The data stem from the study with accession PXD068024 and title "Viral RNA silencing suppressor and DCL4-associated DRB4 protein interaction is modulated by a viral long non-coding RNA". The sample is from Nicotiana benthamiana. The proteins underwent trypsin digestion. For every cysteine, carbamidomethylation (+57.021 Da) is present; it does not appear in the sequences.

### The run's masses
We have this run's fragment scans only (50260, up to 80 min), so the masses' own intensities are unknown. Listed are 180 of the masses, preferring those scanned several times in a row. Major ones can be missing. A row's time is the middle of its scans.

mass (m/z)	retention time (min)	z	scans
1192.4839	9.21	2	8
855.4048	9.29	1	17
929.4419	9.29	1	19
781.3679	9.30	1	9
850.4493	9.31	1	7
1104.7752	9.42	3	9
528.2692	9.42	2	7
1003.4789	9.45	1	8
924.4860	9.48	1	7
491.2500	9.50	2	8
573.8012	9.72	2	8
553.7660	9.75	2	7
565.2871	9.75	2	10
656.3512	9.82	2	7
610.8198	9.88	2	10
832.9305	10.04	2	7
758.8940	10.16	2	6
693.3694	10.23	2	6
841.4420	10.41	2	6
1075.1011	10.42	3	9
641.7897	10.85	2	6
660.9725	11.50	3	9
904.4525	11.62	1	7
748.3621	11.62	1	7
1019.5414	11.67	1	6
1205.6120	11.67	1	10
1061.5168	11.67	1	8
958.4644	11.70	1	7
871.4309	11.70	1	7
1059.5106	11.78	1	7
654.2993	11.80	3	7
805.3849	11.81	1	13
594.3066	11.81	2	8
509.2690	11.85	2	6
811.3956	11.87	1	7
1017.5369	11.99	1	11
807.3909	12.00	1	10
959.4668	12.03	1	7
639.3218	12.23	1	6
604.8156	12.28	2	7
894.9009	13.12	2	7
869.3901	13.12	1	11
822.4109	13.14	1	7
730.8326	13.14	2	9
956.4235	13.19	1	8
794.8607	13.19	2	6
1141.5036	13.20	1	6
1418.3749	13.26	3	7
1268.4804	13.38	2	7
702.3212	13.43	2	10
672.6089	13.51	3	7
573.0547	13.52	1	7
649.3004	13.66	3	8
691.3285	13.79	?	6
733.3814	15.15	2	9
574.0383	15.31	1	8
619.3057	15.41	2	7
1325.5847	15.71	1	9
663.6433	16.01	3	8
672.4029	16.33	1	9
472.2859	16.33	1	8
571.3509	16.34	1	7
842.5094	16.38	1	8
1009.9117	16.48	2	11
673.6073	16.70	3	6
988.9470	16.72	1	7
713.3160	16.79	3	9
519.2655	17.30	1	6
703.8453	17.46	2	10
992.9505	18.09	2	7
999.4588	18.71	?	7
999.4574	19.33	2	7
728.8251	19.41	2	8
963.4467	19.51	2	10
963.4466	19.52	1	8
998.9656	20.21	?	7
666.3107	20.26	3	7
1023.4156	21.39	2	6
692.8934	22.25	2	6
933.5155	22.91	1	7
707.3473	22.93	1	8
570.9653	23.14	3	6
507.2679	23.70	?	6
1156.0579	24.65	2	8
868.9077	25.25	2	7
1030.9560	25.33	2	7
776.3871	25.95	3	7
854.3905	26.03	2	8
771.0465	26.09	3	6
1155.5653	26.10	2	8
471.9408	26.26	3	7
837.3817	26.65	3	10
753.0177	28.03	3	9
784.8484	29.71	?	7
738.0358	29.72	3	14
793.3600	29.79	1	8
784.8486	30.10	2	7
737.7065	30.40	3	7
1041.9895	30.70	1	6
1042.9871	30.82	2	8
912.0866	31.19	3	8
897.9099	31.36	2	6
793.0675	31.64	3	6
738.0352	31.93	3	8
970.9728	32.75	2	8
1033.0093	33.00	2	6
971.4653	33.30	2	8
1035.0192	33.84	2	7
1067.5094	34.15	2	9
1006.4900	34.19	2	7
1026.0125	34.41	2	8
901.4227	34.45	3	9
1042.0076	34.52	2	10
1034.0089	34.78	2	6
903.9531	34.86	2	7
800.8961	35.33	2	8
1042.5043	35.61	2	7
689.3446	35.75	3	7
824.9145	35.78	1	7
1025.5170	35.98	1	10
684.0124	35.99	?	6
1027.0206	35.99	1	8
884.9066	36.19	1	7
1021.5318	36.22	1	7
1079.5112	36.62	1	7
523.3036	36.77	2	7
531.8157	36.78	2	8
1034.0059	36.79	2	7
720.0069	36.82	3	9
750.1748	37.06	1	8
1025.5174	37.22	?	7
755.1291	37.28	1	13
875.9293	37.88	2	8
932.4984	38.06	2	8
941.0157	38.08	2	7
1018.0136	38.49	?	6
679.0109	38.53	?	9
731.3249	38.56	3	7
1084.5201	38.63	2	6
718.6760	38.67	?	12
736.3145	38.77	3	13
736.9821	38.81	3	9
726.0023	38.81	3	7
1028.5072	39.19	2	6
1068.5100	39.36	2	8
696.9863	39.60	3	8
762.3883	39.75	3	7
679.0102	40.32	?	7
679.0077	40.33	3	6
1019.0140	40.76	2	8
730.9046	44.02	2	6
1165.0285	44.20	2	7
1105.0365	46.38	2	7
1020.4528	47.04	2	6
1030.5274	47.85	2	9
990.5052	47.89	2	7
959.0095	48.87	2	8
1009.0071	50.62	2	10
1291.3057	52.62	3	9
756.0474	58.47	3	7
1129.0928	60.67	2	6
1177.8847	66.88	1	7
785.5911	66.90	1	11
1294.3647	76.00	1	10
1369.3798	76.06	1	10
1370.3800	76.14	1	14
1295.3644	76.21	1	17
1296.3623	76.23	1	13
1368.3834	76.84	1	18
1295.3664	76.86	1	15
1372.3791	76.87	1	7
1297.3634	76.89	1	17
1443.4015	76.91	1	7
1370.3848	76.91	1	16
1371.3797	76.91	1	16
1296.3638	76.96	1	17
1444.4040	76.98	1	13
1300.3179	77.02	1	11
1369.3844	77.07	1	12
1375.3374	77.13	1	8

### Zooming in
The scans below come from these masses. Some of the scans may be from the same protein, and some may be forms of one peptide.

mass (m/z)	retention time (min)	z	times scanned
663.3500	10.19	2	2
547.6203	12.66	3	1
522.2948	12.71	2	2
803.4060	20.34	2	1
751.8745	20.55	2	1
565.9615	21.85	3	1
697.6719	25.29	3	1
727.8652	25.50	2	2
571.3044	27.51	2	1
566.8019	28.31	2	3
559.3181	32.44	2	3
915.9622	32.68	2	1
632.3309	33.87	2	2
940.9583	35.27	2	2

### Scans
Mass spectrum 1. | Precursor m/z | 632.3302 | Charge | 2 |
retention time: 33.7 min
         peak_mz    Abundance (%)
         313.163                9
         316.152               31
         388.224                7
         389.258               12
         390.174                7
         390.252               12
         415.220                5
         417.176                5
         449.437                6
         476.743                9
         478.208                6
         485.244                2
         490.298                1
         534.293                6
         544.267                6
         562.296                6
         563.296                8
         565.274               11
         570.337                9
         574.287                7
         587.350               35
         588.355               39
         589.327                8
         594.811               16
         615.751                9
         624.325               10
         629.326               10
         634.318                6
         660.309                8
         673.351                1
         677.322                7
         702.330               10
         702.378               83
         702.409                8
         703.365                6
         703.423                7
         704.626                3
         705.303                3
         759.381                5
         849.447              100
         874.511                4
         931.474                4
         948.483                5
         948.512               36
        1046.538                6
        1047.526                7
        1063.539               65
Match: SLDVFDPTLTR, probability 99%
Source protein: non-specific serine/threonine protein kinase (LOC104250174, A0A1U7Z0Z6, Nicotiana sylvestris)
Fragment annotation: 316.152: b_3, 389.258: y_3, 415.220: b_4, 490.298: y_4, 534.293: a_5, 544.267: b_5-H2O, 562.296: b_5, 587.350: y_5, 677.322: b_6, 702.378: y_6, 849.447: y_7, 931.474: y_8-NH3, 948.512: y_8, 1063.539: y_9

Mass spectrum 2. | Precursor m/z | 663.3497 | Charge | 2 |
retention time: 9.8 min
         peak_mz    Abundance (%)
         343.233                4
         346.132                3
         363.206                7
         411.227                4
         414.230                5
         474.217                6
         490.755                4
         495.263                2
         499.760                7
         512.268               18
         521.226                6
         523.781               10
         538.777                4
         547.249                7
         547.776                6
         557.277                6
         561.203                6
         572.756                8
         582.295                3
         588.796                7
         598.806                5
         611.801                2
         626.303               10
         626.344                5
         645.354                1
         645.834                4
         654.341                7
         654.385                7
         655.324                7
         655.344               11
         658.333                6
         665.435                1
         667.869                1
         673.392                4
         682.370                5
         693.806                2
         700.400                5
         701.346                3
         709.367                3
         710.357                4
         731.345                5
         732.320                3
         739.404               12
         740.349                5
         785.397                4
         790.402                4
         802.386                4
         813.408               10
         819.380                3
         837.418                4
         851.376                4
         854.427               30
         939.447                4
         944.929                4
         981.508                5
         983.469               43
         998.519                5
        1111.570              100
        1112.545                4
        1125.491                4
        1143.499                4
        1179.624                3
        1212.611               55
Match: LTKEDINTTYK, probability 99%
Source protein: Sucrose-phosphate synthase (LOC104234884, A0A1U7X7L0, Nicotiana sylvestris)
Fragment annotation: 343.233: b_3, 411.227: y_3, 474.217: TKED internal, 499.760: b_9-H2O(2+), 512.268: y_4, 547.776: y_9-NH3(2+), 626.303: y_5, 654.341: prec-H2O(2+), 682.370: b_6-H2O, 700.400: b_6, 739.404: y_6, 854.427: y_7, 983.469: y_8, 998.519: b_9-H2O, 1111.570: y_9, 1212.611: y_10

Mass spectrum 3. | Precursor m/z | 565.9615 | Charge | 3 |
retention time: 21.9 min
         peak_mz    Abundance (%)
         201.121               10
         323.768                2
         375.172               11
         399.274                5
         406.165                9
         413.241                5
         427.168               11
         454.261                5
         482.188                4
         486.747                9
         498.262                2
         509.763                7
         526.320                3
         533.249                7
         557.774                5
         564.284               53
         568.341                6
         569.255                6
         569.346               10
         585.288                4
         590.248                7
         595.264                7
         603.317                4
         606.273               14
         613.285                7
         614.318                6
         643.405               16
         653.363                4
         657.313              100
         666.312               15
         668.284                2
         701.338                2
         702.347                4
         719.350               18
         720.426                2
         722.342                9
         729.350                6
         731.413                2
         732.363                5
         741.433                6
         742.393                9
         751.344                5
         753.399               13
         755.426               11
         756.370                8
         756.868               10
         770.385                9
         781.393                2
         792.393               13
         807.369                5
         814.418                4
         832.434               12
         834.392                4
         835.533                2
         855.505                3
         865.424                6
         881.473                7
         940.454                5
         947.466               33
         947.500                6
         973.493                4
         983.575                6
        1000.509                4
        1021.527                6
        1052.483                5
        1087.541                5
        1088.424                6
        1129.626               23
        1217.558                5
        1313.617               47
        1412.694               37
Match: LAVVPEDGTLHPEYR, probability 99%
Source protein: indole-3-acetaldehyde oxidase (LOC107830961, A0A1S4DL79, Nicotiana tabacum)
Fragment annotation: 486.747: y_8(2+), 564.284: y_4, 613.285: PEDGTL internal, 657.313: y_11(2+), 701.338: y_5, 756.370: y_13(2+), 756.868: y_13(2+)+i, 814.418: y_6, 1313.617: y_11, 1412.694: y_12

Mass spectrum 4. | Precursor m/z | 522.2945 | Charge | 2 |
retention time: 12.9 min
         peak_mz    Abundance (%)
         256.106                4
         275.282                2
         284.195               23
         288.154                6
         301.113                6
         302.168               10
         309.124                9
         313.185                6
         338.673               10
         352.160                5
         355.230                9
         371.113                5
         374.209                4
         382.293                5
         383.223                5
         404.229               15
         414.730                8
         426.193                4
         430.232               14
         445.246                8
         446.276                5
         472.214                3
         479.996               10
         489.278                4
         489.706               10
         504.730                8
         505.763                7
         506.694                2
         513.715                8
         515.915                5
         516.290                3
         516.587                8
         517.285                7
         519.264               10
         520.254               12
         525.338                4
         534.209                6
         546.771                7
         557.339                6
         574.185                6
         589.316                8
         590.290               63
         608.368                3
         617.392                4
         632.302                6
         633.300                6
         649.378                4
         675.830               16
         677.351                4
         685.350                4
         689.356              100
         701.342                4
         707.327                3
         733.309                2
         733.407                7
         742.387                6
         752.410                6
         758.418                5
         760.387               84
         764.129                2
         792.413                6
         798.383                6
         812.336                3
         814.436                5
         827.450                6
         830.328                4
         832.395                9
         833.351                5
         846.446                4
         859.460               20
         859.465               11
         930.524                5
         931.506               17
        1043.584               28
Match: IAVAVADTQR, probability 99%
Source protein: indole-3-acetaldehyde oxidase (LOC107830961, A0A1S4DL79, Nicotiana tabacum)
Fragment annotation: 284.195: b_3, 355.230: b_4, 404.229: y_3, 430.232: y_8(2+), 525.338: b_6, 590.290: y_5, 689.356: y_6, 742.387: y_7-H2O, 760.387: y_7, 859.465: y_8, 1043.584: prec

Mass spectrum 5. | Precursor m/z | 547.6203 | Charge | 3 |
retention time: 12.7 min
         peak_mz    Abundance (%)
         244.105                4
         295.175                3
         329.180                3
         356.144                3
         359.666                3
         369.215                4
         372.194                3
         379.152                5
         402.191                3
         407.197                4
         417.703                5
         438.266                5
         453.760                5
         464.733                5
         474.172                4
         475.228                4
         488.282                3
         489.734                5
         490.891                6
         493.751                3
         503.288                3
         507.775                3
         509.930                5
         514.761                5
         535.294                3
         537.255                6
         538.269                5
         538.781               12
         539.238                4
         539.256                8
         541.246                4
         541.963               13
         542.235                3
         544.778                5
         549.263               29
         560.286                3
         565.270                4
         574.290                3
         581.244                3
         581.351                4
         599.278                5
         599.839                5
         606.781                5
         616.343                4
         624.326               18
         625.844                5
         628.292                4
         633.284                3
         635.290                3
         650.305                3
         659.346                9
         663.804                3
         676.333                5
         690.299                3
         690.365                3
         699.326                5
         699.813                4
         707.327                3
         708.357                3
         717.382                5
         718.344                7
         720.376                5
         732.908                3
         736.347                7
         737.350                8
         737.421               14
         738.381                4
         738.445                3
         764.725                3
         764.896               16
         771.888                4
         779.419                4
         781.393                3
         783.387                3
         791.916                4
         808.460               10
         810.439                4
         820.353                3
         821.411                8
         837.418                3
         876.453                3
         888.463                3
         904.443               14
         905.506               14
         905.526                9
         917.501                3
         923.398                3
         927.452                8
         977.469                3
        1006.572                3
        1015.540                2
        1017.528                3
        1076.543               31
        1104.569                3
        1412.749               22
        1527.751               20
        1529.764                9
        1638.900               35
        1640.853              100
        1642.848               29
Match: IDSEKYPALADKYK, probability 99%
Source protein: Thioredoxin Y1, chloroplastic (LOC104219960, A0A1U7W442, Nicotiana sylvestris)
Fragment annotation: 369.215: y_6(2+), 438.266: y_3, 509.930: y_13(3+), 535.294: y_4-H2O, 544.778: b_10(2+), 624.326: y_5, 708.357: a_6, 718.344: b_6-H2O, 736.347: b_6, 737.421: y_6, 808.460: y_7, 904.443: b_8, 905.506: y_8, 1017.528: b_9, 1412.749: y_12, 1527.751: y_13, 1640.853: prec

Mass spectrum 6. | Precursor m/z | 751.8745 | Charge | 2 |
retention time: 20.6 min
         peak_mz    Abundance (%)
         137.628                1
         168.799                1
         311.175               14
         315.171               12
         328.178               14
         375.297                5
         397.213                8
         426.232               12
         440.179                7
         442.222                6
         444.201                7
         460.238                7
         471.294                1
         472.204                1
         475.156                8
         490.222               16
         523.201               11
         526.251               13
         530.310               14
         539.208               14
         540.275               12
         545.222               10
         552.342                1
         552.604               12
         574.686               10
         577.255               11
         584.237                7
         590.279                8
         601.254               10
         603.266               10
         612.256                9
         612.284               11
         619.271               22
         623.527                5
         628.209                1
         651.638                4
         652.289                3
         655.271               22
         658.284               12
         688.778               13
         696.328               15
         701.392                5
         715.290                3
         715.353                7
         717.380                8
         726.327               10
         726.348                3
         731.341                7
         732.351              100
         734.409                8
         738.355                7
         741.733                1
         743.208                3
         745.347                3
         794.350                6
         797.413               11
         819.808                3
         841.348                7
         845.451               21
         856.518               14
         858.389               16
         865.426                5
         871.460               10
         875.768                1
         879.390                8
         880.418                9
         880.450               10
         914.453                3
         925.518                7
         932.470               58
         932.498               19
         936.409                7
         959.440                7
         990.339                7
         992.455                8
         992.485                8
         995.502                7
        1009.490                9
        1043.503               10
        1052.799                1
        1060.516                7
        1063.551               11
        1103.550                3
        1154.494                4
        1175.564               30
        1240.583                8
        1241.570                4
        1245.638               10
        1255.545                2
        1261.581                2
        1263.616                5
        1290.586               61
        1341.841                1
Match: IVDDQSILEDEAR, probability 99%
Source protein: fructokinase (LOC104235420, A0A1U7XLW1, Nicotiana sylvestris)
Fragment annotation: 490.222: y_4, 601.254: y_5-H2O, 619.271: y_5, 732.351: y_6, 845.451: y_7, 914.453: y_8-H2O, 932.470: y_8, 995.502: b_9-H2O, 1043.503: y_9-NH3, 1060.516: y_9, 1175.564: y_10, 1290.586: y_11

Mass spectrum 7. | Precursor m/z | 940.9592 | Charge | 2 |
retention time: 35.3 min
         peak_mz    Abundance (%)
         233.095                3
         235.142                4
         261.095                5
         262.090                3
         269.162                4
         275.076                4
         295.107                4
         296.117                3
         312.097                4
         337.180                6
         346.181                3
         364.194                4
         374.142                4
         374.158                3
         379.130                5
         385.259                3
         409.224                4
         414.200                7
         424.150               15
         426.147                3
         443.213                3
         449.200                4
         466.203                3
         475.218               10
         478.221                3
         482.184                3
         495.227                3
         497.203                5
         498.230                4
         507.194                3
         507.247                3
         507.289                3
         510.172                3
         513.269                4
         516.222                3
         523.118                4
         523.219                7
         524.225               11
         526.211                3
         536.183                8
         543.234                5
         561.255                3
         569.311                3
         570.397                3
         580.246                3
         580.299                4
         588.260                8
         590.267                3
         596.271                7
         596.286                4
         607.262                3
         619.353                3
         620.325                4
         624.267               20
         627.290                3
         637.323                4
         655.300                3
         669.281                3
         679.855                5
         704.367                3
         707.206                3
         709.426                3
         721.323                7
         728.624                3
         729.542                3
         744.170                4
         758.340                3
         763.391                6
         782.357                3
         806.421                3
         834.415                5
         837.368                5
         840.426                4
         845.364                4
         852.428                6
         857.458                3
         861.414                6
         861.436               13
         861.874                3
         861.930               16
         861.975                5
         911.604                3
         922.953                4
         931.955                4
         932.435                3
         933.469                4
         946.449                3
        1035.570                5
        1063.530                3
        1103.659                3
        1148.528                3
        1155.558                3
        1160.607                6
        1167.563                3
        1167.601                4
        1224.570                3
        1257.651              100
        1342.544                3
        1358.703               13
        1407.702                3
Match: EMYVTPPDTDIYAIPR, probability 98%
Source protein: Uncharacterized protein LOC104240053 (LOC104240053, A0A1U7XQH5, Nicotiana sylvestris)
Fragment annotation: 233.095: a_2, 261.095: b_2, 385.259: y_3, 424.150: b_3, 495.227: a_4, 523.219: b_4, 619.353: y_5, 620.325: y_11-H2O(2+), 624.267: b_5, 679.855: y_12(2+), 721.323: b_6, 931.955: prec-H2O(2+), 932.435: prec-NH3(2+), 1063.530: y_9, 1160.607: y_10, 1257.651: y_11, 1358.703: y_12

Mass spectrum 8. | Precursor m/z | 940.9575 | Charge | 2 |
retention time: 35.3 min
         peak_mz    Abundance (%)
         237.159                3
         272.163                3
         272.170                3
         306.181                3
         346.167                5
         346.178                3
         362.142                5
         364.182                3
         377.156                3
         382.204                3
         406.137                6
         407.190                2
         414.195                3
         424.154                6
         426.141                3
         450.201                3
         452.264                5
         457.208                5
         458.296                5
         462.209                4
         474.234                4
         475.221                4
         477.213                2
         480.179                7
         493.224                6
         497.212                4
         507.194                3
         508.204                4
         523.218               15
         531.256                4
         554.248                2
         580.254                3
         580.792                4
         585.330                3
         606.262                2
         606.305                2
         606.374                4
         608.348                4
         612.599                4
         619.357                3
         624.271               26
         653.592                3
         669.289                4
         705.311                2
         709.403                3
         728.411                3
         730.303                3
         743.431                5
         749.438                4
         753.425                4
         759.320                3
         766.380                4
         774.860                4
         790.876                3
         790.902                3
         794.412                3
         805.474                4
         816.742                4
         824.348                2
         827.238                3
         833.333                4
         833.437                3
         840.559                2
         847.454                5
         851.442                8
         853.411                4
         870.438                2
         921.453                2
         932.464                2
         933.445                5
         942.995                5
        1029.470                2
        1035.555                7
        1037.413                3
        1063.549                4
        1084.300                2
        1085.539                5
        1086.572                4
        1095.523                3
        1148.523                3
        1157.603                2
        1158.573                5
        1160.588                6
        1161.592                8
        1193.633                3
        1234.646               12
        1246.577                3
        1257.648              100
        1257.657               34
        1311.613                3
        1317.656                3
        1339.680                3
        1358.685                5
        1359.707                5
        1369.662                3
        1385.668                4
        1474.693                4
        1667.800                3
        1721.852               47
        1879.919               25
The same precursor as scan 7 and at about the same time. Shared peaks include that scan's b_3, b_4, b_5, y_5, y_9, y_10, y_11 and y_12.
Match: EMYVTPPDTDIYAIPR, probability 99%
Source protein: Uncharacterized protein LOC104240053 (LOC104240053, A0A1U7XQH5, Nicotiana sylvestris)
Fragment annotation: 272.170: y_2, 364.182: YVT internal, 406.137: b_3-H2O, 424.154: b_3, 493.224: TDIY internal, 523.218: b_4, 580.792: y_10(2+), 606.262: b_5-H2O, 619.357: y_5, 624.271: b_5, 847.454: y_7, 1063.549: y_9, 1160.588: y_10, 1161.592: y_10+i, 1257.648: y_11, 1358.685: y_12

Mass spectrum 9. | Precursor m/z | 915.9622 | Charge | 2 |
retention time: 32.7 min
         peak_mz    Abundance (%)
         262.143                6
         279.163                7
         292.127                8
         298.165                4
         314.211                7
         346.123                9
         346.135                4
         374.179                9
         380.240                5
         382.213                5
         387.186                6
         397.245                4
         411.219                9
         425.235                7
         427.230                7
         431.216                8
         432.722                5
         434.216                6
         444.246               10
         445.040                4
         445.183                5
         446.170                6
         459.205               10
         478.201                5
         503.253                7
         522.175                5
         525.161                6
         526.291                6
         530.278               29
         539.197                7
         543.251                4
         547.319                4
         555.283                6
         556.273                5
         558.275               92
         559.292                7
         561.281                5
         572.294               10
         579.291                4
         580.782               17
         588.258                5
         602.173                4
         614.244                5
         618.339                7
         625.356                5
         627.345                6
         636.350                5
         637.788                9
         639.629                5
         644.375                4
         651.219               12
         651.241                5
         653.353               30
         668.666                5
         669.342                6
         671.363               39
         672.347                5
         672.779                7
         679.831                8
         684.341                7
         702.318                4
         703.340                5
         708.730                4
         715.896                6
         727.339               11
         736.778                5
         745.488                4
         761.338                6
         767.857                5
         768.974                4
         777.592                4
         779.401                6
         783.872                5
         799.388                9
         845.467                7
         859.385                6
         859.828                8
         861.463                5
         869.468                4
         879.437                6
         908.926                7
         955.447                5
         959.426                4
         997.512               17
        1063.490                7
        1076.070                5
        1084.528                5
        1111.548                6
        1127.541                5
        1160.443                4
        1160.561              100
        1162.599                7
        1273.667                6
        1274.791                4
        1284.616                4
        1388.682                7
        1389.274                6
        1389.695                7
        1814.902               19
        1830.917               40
Match: IVTEDIPANMEAIASEK, probability 99%
Source protein: Elongation factor G, mitochondrial (LOC104245916, A0A1U7Y715, Nicotiana sylvestris)
Fragment annotation: 314.211: b_3, 346.123: TED internal, 425.235: b_4-H2O, 434.216: y_4, 446.170: ANME internal, 459.205: TEDI internal, 530.278: y_5-NH3, 547.319: y_5, 558.275: b_5, 580.782: y_11(2+), 618.339: y_6, 653.353: b_6-H2O, 671.363: b_6, 1063.490: y_10, 1084.528: b_10, 1160.561: y_11, 1273.667: y_12, 1284.616: b_12, 1388.682: y_13, 1389.695: y_13+i, 1830.917: prec

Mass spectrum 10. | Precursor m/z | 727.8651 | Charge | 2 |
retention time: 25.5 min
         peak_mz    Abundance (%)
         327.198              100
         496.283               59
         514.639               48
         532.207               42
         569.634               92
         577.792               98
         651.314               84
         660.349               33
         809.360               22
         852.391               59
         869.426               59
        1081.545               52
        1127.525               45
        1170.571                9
Match: AAAATTVAFNAGDFK, probability 60% or anything else, probability 40%
Source protein: Outer envelope pore protein 24A, chloroplastic (LOC104228937, A0A1U7WMH7, Nicotiana sylvestris), if the peptide is right
Fragment annotation: 651.314: y_6, 852.391: y_8-NH3, 869.426: y_8, 1170.571: y_11

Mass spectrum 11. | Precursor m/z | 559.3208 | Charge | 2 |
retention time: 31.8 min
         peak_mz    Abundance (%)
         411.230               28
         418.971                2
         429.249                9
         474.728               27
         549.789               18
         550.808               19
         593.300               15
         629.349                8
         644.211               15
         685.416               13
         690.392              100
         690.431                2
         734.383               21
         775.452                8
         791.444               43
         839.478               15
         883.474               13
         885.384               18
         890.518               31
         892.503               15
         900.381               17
Match: LNVTPLFASR, probability 90%
Source protein: Sucrose-phosphate synthase (LOC104234884, A0A1U7X7L0, Nicotiana sylvestris)
Fragment annotation: 411.230: b_4-NH3, 429.249: PLFA internal, 550.808: prec-NH3(2+), 690.392: y_6, 791.444: y_7, 839.478: b_8-NH3, 890.518: y_8

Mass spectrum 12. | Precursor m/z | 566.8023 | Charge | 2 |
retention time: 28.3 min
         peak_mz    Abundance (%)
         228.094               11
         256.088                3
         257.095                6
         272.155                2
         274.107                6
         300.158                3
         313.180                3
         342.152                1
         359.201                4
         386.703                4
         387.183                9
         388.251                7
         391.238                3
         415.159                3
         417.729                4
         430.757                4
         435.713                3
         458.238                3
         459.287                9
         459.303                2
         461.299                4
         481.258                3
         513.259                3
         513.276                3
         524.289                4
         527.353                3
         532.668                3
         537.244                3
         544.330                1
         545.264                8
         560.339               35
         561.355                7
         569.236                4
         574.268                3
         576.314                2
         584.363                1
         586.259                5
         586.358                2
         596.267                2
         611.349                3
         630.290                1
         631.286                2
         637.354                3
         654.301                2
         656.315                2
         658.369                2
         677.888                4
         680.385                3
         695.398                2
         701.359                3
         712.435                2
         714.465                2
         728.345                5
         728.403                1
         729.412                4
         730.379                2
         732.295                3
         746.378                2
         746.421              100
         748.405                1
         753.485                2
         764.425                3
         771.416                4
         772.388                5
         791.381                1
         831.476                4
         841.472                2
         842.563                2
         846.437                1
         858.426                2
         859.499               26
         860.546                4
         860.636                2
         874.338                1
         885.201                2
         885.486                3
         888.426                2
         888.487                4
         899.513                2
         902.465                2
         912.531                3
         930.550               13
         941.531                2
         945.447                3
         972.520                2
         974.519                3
Match: DSALWTAIQK, probability 99%
Source protein: non-specific serine/threonine protein kinase (LOC104250174, A0A1U7Z0Z6, Nicotiana sylvestris)
Fragment annotation: 256.088: b_3-H2O, 272.155: y_5-NH3(2+), 274.107: b_3, 387.183: b_4, 388.251: y_3, 458.238: SALW internal, 459.287: y_4, 560.339: y_5, 656.315: b_6-H2O, 728.403: y_6-H2O, 746.421: y_6, 841.472: y_7-H2O, 858.426: b_8, 859.499: y_7, 912.531: y_8-H2O, 930.550: y_8

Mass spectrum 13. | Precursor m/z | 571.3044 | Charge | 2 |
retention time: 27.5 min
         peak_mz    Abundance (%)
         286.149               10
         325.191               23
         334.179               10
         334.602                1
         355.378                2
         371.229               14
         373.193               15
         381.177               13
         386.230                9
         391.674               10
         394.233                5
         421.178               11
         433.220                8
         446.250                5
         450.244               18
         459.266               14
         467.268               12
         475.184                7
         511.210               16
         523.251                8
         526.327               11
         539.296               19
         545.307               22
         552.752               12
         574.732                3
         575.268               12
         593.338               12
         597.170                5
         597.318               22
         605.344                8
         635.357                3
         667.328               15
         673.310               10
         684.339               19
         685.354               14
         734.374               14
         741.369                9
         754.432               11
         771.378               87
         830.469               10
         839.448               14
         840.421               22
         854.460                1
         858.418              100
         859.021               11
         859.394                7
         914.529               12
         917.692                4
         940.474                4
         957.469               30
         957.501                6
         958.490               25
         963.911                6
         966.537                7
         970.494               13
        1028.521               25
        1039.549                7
Match: LAVSSSFFQR, probability 99%
Source protein: indole-3-acetaldehyde oxidase (LOC107830961, A0A1S4DL79, Nicotiana tabacum)
Fragment annotation: 286.149: y_2-NH3, 371.229: b_4, 433.220: y_3-NH3, 450.244: y_3, 597.318: y_4, 667.328: y_5-NH3, 684.339: y_5, 771.378: y_6, 858.418: y_7, 957.469: y_8, 1028.521: y_9

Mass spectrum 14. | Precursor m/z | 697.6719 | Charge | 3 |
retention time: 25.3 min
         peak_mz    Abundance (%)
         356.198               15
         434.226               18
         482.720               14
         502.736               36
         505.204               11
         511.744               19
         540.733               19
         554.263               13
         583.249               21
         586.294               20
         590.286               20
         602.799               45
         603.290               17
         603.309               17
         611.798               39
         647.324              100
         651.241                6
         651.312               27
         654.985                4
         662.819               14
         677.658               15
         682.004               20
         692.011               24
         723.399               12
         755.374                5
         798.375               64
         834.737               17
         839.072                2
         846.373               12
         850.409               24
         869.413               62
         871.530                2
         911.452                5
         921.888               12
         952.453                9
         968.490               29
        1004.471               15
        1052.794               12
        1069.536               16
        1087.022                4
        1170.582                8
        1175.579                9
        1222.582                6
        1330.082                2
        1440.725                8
Match: YETDKAAAATTVAFNAGDFK, probability 90%
Source protein: Outer envelope pore protein 24A, chloroplastic (LOC104228937, A0A1U7WMH7, Nicotiana sylvestris)
Fragment annotation: 502.736: b_10-H2O(2+), 511.744: b_10(2+), 602.799: b_12-H2O(2+), 603.290: b_12-NH3(2+), 611.798: b_12(2+), 647.324: b_13(2+), 651.312: y_6, 798.375: y_7, 850.409: b_8, 869.413: y_8, 968.490: y_9, 1004.471: b_10-H2O, 1069.536: y_10, 1170.582: y_11, 1222.582: b_12, 1440.725: b_14

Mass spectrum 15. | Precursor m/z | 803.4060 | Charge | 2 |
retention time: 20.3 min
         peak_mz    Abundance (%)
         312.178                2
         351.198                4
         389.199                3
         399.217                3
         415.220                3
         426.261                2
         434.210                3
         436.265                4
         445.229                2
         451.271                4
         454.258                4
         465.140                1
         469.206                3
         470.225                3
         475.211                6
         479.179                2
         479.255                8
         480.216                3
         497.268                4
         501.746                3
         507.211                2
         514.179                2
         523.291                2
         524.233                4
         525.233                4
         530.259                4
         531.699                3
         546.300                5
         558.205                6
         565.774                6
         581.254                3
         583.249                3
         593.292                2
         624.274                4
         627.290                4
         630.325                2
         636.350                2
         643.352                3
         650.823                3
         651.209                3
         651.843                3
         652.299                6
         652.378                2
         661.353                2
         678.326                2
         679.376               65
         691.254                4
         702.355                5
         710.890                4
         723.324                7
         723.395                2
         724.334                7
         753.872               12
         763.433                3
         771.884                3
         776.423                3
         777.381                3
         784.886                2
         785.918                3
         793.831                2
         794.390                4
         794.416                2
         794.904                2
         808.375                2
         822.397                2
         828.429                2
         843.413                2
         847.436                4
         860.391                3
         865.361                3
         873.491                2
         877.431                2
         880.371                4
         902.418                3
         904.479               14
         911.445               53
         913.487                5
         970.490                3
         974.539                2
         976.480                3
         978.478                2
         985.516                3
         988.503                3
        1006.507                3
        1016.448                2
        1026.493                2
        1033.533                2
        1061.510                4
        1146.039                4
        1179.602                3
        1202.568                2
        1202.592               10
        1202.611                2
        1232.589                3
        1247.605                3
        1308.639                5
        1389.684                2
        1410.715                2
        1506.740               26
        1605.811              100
Match: VPTEFQGTVTGDINK, probability 90%
Source protein: Elongation factor G, mitochondrial (LOC104245916, A0A1U7Y715, Nicotiana sylvestris)
Fragment annotation: 415.220: y_8-H2O(2+), 702.355: b_6, 753.872: y_14(2+), 794.416: prec-H2O(2+), 794.904: prec-NH3(2+), 847.436: y_8, 904.479: y_9, 1179.602: y_11, 1232.589: b_12, 1308.639: y_12, 1506.740: y_14, 1605.811: prec

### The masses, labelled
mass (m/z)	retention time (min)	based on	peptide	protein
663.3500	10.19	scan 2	LTKEDINTTYK	Sucrose-phosphate synthase (A0A1U7X7L0)
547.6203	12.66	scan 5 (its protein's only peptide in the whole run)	IDSEKYPALADKYK	Thioredoxin Y1, chloroplastic (A0A1U7W442) (rests on one peptide)
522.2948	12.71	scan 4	IAVAVADTQR	indole-3-acetaldehyde oxidase (A0A1S4DL79)
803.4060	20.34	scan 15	VPTEFQGTVTGDINK	Elongation factor G, mitochondrial (A0A1U7Y715)
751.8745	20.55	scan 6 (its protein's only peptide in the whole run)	IVDDQSILEDEAR	fructokinase (A0A1U7XLW1) (rests on one peptide)
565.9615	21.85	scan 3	LAVVPEDGTLHPEYR	indole-3-acetaldehyde oxidase (A0A1S4DL79)
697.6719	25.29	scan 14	YETDKAAAATTVAFNAGDFK	Outer envelope pore protein 24A, chloroplastic (A0A1U7WMH7)
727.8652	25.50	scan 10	AAAATTVAFNAGDFK (uncertain)	Outer envelope pore protein 24A, chloroplastic (A0A1U7WMH7), if the peptide is right
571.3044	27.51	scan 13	LAVSSSFFQR	indole-3-acetaldehyde oxidase (A0A1S4DL79)
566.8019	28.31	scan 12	DSALWTAIQK	non-specific serine/threonine protein kinase (A0A1U7Z0Z6)
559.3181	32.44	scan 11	LNVTPLFASR	Sucrose-phosphate synthase (A0A1U7X7L0)
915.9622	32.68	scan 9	IVTEDIPANMEAIASEK	Elongation factor G, mitochondrial (A0A1U7Y715)
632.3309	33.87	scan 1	SLDVFDPTLTR	non-specific serine/threonine protein kinase (A0A1U7Z0Z6)
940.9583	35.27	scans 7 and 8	EMYVTPPDTDIYAIPR	Uncharacterized protein LOC104240053 (A0A1U7XQH5)

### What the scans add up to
- Scans 1 and 12: 2 peptides of non-specific serine/threonine protein kinase (LOC104250174, A0A1U7Z0Z6, Nicotiana sylvestris). These scans cover residues 14-24 and 608-617 of its 962 residues.
- Scans 2 and 11: 2 peptides of Sucrose-phosphate synthase (LOC104234884, A0A1U7X7L0, Nicotiana sylvestris). These scans cover residues 377-387 and 944-953 of its 1048 residues.
- Scans 3, 4 and 13: 3 peptides of indole-3-acetaldehyde oxidase (LOC107830961, A0A1S4DL79, Nicotiana tabacum). These scans cover residues 506-520, 683-692 and 996-1005 of its 1353 residues.
- Scans 9 and 15: 2 peptides of Elongation factor G, mitochondrial (LOC104245916, A0A1U7Y715, Nicotiana sylvestris). These scans cover residues 261-277 and 677-691 of its 762 residues.